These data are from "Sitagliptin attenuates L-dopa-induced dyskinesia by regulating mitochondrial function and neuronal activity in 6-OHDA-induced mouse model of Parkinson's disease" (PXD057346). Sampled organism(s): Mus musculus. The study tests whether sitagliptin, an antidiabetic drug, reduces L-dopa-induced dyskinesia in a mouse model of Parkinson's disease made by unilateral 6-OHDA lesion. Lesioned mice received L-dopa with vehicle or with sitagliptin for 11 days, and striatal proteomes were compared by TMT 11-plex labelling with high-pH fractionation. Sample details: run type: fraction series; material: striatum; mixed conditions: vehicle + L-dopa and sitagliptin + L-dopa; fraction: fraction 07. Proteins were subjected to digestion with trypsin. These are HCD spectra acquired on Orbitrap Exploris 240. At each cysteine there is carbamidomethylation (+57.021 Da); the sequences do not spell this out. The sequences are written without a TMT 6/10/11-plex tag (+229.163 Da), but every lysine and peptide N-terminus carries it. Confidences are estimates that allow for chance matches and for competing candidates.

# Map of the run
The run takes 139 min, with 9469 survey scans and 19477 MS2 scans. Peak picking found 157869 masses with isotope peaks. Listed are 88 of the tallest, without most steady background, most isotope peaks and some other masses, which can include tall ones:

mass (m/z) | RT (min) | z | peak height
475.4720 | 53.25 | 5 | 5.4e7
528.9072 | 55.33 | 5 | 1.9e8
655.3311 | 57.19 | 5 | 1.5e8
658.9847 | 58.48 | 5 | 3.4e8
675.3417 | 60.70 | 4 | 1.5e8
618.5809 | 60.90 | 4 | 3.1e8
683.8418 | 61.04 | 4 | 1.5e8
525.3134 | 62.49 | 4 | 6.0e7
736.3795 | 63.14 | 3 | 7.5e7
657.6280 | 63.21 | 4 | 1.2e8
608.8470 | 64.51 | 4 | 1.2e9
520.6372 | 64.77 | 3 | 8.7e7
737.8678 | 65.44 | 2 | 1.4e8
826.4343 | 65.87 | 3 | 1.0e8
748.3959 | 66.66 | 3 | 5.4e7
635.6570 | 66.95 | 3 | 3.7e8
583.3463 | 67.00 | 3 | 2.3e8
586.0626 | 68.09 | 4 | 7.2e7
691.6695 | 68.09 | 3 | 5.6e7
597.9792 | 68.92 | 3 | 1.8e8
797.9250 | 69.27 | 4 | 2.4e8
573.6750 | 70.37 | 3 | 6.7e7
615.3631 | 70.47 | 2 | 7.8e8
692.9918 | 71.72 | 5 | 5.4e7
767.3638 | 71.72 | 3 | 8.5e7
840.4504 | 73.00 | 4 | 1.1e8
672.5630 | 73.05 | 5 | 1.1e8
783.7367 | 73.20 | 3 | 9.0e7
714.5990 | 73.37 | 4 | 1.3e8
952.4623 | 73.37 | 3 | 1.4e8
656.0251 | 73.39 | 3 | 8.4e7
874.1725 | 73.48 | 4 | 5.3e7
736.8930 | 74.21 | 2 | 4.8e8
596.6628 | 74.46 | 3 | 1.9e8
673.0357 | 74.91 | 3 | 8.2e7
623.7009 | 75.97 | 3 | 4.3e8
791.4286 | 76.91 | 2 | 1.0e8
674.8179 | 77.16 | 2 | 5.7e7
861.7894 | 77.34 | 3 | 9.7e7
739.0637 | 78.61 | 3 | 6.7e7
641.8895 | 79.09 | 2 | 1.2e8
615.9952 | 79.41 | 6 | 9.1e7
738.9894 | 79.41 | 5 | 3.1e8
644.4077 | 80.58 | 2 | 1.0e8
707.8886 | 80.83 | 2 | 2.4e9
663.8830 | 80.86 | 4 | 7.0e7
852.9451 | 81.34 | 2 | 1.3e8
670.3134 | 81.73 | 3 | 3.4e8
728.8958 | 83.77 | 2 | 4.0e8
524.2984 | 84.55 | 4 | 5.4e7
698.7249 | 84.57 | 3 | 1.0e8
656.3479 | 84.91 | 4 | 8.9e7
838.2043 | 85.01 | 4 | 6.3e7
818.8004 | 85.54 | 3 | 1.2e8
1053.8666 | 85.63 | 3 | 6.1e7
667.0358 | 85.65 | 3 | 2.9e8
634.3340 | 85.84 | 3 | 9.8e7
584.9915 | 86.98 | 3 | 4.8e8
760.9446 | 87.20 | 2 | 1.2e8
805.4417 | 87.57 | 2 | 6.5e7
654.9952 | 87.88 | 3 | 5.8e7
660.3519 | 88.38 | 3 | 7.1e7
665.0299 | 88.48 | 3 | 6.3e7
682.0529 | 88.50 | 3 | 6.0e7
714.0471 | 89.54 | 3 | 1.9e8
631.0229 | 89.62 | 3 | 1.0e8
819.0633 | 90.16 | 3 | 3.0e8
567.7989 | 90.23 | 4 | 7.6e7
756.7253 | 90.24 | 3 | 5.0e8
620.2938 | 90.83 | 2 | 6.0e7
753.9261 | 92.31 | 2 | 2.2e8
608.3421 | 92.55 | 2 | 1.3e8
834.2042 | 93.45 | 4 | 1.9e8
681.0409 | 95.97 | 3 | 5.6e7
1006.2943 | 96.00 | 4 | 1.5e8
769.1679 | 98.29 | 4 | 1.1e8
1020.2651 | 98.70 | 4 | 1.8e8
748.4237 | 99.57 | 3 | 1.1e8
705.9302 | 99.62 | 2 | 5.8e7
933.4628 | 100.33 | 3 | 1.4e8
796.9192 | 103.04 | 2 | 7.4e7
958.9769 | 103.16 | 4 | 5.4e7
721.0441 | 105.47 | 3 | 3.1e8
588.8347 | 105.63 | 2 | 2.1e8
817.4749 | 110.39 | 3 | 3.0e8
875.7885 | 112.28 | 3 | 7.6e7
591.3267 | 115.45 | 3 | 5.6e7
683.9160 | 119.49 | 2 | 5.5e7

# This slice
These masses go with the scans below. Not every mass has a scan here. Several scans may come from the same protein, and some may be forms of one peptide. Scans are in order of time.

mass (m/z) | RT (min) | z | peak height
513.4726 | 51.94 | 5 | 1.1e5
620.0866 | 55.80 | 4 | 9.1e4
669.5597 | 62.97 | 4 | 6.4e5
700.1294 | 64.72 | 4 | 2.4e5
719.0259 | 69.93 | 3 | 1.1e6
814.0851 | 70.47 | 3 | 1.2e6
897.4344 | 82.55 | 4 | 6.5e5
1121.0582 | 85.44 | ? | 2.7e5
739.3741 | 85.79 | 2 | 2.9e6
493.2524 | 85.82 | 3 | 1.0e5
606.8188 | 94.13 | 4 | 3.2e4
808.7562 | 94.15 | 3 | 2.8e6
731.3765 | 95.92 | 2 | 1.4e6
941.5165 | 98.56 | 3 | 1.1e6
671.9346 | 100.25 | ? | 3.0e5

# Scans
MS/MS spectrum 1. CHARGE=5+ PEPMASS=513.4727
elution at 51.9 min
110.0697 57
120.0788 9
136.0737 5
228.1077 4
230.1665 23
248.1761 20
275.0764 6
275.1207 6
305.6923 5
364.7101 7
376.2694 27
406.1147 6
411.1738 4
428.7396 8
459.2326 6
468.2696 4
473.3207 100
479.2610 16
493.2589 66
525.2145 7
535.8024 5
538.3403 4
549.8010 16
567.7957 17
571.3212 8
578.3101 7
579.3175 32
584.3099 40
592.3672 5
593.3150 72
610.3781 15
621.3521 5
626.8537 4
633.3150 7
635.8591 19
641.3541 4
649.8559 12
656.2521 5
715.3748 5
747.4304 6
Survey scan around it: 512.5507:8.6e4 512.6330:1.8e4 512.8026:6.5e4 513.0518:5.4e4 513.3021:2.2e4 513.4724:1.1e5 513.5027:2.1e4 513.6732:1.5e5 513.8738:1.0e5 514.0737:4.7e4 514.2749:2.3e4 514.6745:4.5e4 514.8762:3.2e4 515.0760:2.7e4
Proposed peptide: DNIRQEISIMNCLHHPK (prob. 99%)
Protein: Myosin light chain kinase, smooth muscle (Mylk, Q6PDN3)
Identified fragments: y1 376.27, y2 473.32, y3 610.38, y3^2 305.69, y4 747.43, y7^2 567.80, y8^2 633.32, b2 459.23, b4^2 364.71, b5^2 428.74, b6^2 493.26, b7^2 549.80, b8^2 593.32, b9^2 649.86, b10^2 715.37, y3-18 592.37, b8-18^2 584.31, int. NC 275.08, int. HH 275.12, int. MNC 406.11, int. CLH 411.17, int. NCLH 525.21, immonium H 110.07, intact tag 230.17

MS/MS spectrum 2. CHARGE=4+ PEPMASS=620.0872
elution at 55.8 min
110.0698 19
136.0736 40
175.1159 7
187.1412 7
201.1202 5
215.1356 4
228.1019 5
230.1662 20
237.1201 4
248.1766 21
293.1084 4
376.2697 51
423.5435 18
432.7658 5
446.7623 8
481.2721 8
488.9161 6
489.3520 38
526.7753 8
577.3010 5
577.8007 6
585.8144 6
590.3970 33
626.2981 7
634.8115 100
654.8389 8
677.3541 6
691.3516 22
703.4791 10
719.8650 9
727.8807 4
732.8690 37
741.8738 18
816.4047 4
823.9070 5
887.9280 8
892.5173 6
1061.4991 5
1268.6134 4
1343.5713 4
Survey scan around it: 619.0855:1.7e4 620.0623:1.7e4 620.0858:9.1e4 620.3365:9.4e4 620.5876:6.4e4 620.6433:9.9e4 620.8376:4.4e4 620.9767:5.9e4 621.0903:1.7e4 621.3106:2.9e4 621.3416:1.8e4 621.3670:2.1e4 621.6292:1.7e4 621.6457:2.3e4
Proposed peptide: RLQQHCTDLTYELTLK (prob. 99%)
Protein: Coiled-coil domain-containing protein 92 (Ccdc92, Q8VDN4)
Identified fragments: y1 376.27, y2 489.35, y3 590.40, y4 703.48, b5 892.52, b5^2 446.76, b6^2 526.78, b7^2 577.30, b8 1268.61, b8^2 634.81, b8^3 423.54, b9^2 691.35, b10^2 741.87, b12^2 887.93, b8-17^2 626.30, b10-18^2 732.87, int. LT-28 187.14, int. LT 215.14, int. YE 293.11, immonium H 110.07, immonium Y 136.07, intact tag 230.17, b7^2+i 577.80

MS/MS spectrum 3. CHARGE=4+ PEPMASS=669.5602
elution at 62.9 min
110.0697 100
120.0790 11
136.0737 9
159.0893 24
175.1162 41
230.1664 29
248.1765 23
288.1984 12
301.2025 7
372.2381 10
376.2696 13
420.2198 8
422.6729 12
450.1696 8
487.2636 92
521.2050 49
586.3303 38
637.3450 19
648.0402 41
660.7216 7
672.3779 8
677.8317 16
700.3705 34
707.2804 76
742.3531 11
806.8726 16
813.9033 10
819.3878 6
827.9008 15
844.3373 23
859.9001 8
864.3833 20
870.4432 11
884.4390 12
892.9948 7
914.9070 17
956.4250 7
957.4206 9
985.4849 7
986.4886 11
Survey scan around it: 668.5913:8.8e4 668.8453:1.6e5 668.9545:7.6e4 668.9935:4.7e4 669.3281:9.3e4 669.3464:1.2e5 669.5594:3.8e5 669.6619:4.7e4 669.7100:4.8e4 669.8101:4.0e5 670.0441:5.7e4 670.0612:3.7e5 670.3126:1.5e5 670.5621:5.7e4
Proposed peptide: AADVNM[+15.9949]TDEEGRALLHWACDR (prob. 99%)
Protein: Acyl-CoA-binding domain-containing protein 6 (Acbd6, Q9D061)
Identified fragments: y1 175.12, y3 450.17, y4 521.21, y5 707.28, y6 844.34, y6^2 422.67, y7 957.42, y11^2 677.83, y12^2 742.35, y13^2 806.87, y14^2 864.38, y15^2 914.91, b1 301.20, b2 372.24, b3 487.26, b4 586.33, b5 700.37, b14^2 859.90, a5 672.38, immonium H 110.07, immonium W 159.09, intact tag 230.17

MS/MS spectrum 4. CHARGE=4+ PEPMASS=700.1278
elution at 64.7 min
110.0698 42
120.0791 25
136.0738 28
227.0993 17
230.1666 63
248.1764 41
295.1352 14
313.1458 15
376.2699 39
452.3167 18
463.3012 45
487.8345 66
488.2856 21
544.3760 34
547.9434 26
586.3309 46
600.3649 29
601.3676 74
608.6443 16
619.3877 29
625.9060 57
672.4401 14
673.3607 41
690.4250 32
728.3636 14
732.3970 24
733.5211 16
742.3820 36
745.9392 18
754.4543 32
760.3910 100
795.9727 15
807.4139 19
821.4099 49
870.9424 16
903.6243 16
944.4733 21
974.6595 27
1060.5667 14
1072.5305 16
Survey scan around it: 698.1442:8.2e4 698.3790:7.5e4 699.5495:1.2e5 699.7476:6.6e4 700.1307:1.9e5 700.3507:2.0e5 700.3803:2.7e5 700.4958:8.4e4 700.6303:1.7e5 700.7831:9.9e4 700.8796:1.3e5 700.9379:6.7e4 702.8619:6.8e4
Proposed peptide: ALGDSSPSQAM[+15.9949]QEYIAAVKK (prob. 99%)
Protein: Acyl-CoA-binding domain-containing protein 6 (Acbd6, Q9D061)
Identified fragments: y1 376.27, y2 733.52, y4 903.62, y4^2 452.32, y5 974.66, y5^2 487.83, y6^2 544.38, y7^2 625.91, y8^2 690.43, y9^2 754.45, b4 586.33, b5 673.36, b6 760.39, b8 944.47, b9 1072.53, y9-17^2 745.94, b6-18 742.38, a6 732.40, int. PSQ-18 295.14, int. PSQ 313.15, immonium Y 136.07, intact tag 230.17

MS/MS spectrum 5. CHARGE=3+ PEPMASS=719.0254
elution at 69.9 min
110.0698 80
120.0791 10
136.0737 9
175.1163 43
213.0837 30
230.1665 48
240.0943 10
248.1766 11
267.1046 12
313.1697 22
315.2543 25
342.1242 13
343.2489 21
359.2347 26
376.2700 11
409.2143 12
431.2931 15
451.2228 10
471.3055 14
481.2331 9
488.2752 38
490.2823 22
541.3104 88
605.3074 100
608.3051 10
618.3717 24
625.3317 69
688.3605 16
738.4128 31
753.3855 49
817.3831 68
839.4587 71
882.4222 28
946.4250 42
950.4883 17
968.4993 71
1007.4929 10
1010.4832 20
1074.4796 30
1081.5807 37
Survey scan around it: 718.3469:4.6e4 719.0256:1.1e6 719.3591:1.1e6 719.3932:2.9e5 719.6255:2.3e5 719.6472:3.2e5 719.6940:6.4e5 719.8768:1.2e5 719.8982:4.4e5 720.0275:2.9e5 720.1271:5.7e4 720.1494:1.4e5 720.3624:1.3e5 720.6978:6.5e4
Proposed peptide: IM[+15.9949]DPDEQLETLHEALR (prob. 99%)
Protein: N-chimaerin (Chn1, Q91V57)
Identified fragments: y1 175.12, y3 359.23, y4 488.28, y5 625.33, y5^2 313.17, y6 738.41, y7 839.46, y8 968.50, y9 1081.58, b1 343.25, b2 490.28, b3 605.31, b5 817.38, b6 946.43, b7 1074.48, y5-17 608.31, y8-18 950.49, b3-64 541.31, b5-64 753.39, b6-64 882.42, b7-64 1010.48, a1 315.25, int. DP 213.08, int. HE 267.10, int. PDE 342.12, int. LHEA 451.22, int. ETLH 481.23, immonium H 110.07, intact tag 230.17

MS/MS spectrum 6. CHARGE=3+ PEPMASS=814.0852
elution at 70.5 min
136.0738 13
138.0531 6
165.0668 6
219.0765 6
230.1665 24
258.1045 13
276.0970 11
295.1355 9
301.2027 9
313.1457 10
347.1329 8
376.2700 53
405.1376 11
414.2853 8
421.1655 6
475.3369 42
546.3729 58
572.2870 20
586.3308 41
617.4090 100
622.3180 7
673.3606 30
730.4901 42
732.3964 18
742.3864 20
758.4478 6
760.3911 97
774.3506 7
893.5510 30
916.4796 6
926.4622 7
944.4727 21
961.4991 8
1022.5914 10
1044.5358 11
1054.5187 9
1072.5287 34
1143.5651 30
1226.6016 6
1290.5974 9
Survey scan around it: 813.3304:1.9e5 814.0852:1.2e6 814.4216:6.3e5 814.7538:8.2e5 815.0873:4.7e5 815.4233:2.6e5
Relative to scan 4, the neutral mass is about 357.25 Da lighter. Recurring here: scan 4's b4, b5, b6, b8, b9 and y1. Moved by the same mass: scan 4's y4 to 546.37 (y3 here), y5 to 617.41 (y4 here).
Proposed peptide: ALGDSSPSQAM[+15.9949]QEYIAAVK (prob. 99%)
Protein: Acyl-CoA-binding domain-containing protein 6 (Acbd6, Q9D061)
Identified fragments: y1 376.27, y2 475.34, y3 546.37, y4 617.41, y5 730.49, y6 893.55, y7 1022.59, b1 301.20, b2 414.29, b4 586.33, b5 673.36, b6 760.39, b8 944.47, b9 1072.53, b10 1143.57, b11 1290.60, b6-18 742.39, b8-18 926.46, b9-18 1054.52, b11-64 1226.60, a6 732.40, a8 916.48, a9 1044.54, int. AM[+15.9949] 219.08, int. QE 258.10, int. M[+15.9949]Q 276.10, int. PSQ-18 295.14, int. PSQ 313.15, int. QAM[+15.9949] 347.13, int. M[+15.9949]QE 405.14, int. QEY 421.17, immonium Y 136.07, intact tag 230.17

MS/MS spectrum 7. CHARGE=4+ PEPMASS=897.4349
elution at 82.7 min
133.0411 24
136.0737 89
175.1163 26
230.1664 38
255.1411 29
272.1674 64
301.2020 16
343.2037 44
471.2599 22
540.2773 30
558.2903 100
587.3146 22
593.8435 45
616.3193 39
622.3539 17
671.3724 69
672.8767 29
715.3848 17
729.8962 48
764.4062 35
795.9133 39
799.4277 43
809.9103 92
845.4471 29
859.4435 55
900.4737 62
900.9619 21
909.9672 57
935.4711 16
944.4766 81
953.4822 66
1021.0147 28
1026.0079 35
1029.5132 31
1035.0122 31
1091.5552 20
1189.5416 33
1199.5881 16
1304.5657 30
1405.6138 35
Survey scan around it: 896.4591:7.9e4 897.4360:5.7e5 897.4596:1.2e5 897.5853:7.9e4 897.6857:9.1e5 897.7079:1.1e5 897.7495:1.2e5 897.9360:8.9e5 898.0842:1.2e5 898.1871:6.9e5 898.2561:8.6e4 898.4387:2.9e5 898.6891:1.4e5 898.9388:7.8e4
Proposed peptide: AWEVNKGTNCVTSYLTDCETQLSQAPR (prob. 99%)
Protein: Fatty-acid amide hydrolase 1 (Faah, O08914)
Identified fragments: y1 175.12, y2 272.17, y3 343.20, y4 471.26, y5 558.29, y6 671.37, y7 799.43, y8 900.47, y9 1029.51, y10 1189.54, y11 1304.57, y12 1405.61, b1 301.20, b3 616.32, b4 715.38, b6^2 593.84, b7^2 622.35, b8^2 672.88, b9^2 729.90, b10^2 809.91, b11^2 859.44, b12^2 909.97, b13^2 953.48, b14^2 1035.01, b15^2 1091.56, b17^2 1199.59, y2-17 255.14, y5-18 540.28, b12-18^2 900.96, b13-18^2 944.48, b14-18^2 1026.01, immonium C(cam) 133.04, immonium Y 136.07, intact tag 230.17

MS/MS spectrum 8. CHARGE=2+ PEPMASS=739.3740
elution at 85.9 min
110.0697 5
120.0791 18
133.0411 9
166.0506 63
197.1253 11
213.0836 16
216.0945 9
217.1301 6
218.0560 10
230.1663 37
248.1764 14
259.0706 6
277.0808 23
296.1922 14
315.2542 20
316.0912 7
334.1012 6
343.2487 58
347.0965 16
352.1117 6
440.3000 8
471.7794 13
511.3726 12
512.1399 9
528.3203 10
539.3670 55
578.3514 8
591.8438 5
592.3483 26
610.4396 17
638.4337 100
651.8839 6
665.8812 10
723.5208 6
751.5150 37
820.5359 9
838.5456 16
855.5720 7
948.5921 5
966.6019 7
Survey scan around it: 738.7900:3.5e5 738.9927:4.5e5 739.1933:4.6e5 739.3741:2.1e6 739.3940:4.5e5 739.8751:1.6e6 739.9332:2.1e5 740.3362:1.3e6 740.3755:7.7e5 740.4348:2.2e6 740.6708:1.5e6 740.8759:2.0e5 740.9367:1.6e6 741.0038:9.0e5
Proposed peptide: LPVVISQCGEM[+15.9949] (prob. 99%)
Protein: Peptidyl-prolyl cis-trans isomerase (Q3UWH9)
Identified fragments: y1 166.05, y3 352.11, y4 512.14, b1 343.25, b2 440.30, b3 539.37, b4 638.43, b5 751.52, b6 838.55, b7 966.60, y2-18 277.08, y3-18 334.10, b6-18 820.54, b7-18 948.59, a1 315.25, a3 511.37, a4 610.44, a5 723.52, int. PV 197.13, int. SQ 216.09, int. CG 218.06, int. PVV 296.19, int. CGE 347.10, immonium C(cam) 133.04, intact tag 230.17

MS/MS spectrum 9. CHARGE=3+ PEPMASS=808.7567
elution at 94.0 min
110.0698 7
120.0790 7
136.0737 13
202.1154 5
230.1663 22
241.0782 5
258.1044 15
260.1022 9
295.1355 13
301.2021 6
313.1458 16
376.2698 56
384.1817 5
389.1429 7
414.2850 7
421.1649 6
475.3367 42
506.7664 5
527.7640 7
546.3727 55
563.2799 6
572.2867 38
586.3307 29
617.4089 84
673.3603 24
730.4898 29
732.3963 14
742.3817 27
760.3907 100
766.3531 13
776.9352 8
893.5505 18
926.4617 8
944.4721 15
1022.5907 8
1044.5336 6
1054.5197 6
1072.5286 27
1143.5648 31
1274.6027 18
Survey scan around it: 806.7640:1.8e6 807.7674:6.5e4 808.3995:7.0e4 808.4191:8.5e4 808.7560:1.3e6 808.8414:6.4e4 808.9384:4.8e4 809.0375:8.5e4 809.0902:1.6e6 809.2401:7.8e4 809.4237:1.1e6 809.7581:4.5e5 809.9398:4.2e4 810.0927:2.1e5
Compared with scan 6, this peptide measures about 15.99 Da lighter. The peaks in common include scan 6's b10, y1, y2, y3, y4, y5, y6 and y7. Shifted by that mass: scan 6's b11 to 1274.60.
Proposed peptide: ALGDSSPSQAMQEYIAAVK (prob. 99%)
Protein: Acyl-CoA-binding domain-containing protein 6 (Acbd6, Q9D061)
Identified fragments: y1 376.27, y2 475.34, y3 546.37, y4 617.41, y5 730.49, y6 893.55, y7 1022.59, b1 301.20, b2 414.29, b4 586.33, b5 673.36, b6 760.39, b8 944.47, b9 1072.53, b10 1143.56, b11 1274.60, b6-18 742.38, b8-18 926.46, b9-18 1054.52, a6 732.40, a9 1044.53, int. QE 258.10, int. MQ 260.10, int. PSQ-18 295.14, int. PSQ 313.15, int. PSQA 384.18, int. MQE 389.14, int. QEY 421.16, immonium Y 136.07, intact tag 230.17

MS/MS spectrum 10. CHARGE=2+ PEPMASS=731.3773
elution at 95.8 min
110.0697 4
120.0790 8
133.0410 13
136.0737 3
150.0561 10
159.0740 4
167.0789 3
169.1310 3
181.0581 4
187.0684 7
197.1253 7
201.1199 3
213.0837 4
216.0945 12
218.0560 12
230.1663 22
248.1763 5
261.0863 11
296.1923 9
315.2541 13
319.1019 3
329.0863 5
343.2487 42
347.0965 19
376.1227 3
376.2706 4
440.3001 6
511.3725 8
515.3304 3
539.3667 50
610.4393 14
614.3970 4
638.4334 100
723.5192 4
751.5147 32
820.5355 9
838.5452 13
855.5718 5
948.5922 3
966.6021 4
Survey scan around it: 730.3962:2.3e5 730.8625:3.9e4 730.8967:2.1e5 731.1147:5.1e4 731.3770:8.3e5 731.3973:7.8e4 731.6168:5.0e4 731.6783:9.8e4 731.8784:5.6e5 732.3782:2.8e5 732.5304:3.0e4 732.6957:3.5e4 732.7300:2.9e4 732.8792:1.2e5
Relative to scan 8, this peptide measures about 15.99 Da lighter. Recurring here: that scan's b1, b2, b3, b4, b5, b6 and b7. Moved by the same mass: scan 8's y1 to 150.06.
Proposed peptide: LPVVISQCGEM (prob. 99%)
Protein: Peptidyl-prolyl cis-trans isomerase (Q3UWH9)
Identified fragments: y1 150.06, b1 343.25, b2 440.30, b3 539.37, b4 638.43, b5 751.51, b6 838.55, b7 966.60, y2-18 261.09, b6-18 820.54, b7-18 948.59, a1 315.25, a3 511.37, a4 610.44, a5 723.52, int. GE-28 159.07, int. PV-28 169.13, int. GE 187.07, int. PV 197.13, int. IS 201.12, int. SQ 216.09, int. CG 218.06, int. PVV 296.19, int. CGE-18 329.09, int. CGE 347.10, int. SQC 376.12, immonium C(cam) 133.04, intact tag 230.17

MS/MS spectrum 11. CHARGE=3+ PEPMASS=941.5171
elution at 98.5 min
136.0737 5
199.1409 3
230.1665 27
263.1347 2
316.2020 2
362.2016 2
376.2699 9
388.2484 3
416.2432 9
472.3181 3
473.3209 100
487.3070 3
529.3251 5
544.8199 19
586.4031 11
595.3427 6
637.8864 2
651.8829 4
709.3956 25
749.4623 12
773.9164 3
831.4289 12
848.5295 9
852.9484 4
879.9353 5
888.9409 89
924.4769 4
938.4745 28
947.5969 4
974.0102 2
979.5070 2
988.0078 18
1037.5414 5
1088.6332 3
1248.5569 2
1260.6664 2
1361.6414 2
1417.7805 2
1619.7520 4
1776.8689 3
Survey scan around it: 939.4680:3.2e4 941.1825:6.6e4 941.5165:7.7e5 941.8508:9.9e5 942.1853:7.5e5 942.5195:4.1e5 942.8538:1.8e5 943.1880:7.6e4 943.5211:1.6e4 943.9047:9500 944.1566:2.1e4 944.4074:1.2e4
Proposed peptide: WISKDTLDEDDVVVYIPK (prob. 99%)
Protein: Plasminogen activator inhibitor 2, macrophage (Serpinb2, P12388)
Identified fragments: y1 376.27, y2 473.32, y3 586.40, y4 749.46, y5 848.53, y6 947.60, b1 416.24, b2 529.33, b4^2 487.31, b5 1088.63, b5^2 544.82, b6^2 595.34, b7^2 651.88, b8 1417.78, b8^2 709.40, b9^2 773.92, b10^2 831.43, b11 1776.87, b11^2 888.94, b12^2 938.47, b13^2 988.01, b14^2 1037.54, b11-18^2 879.94, a1 388.25, int. VV 199.14, int. VY 263.13, int. VVY 362.20, immonium Y 136.07, intact tag 230.17

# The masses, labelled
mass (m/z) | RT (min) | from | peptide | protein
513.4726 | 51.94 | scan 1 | DNIRQEISIMNCLHHPK | Mylk
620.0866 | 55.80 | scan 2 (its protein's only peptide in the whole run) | RLQQHCTDLTYELTLK | Ccdc92 (rests on one peptide)
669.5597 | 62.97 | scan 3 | AADVNM[+15.9949]TDEEGRALLHWACDR | Acbd6
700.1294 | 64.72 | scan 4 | ALGDSSPSQAM[+15.9949]QEYIAAVKK | Acbd6
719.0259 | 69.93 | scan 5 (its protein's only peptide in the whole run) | IM[+15.9949]DPDEQLETLHEALR | Chn1 (rests on one peptide)
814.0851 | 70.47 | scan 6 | ALGDSSPSQAM[+15.9949]QEYIAAVK | Acbd6
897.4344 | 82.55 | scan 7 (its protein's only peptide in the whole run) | AWEVNKGTNCVTSYLTDCETQLSQAPR | Faah (rests on one peptide)
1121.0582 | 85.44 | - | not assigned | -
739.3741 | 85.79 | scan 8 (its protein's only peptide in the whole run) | LPVVISQCGEM[+15.9949] | Peptidyl-prolyl cis-trans isomerase (Q3UWH9) (rests on one peptide)
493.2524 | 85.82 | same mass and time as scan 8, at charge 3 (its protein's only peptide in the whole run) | LPVVISQCGEM[+15.9949] | Peptidyl-prolyl cis-trans isomerase (Q3UWH9) (rests on one peptide)
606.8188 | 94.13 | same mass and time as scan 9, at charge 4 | ALGDSSPSQAMQEYIAAVK | Acbd6
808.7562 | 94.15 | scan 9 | ALGDSSPSQAMQEYIAAVK | Acbd6
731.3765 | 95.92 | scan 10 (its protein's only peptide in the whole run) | LPVVISQCGEM | Peptidyl-prolyl cis-trans isomerase (Q3UWH9) (rests on one peptide)
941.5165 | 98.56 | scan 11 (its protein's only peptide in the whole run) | WISKDTLDEDDVVVYIPK | Serpinb2 (rests on one peptide)
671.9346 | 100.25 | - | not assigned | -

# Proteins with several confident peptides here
- Scans 3, 4, 6 and 9: 3 peptides of Acyl-CoA-binding domain-containing protein 6 (Acbd6, Q9D061). These scans cover residues 101-120 and 182-202 of its 282 residues.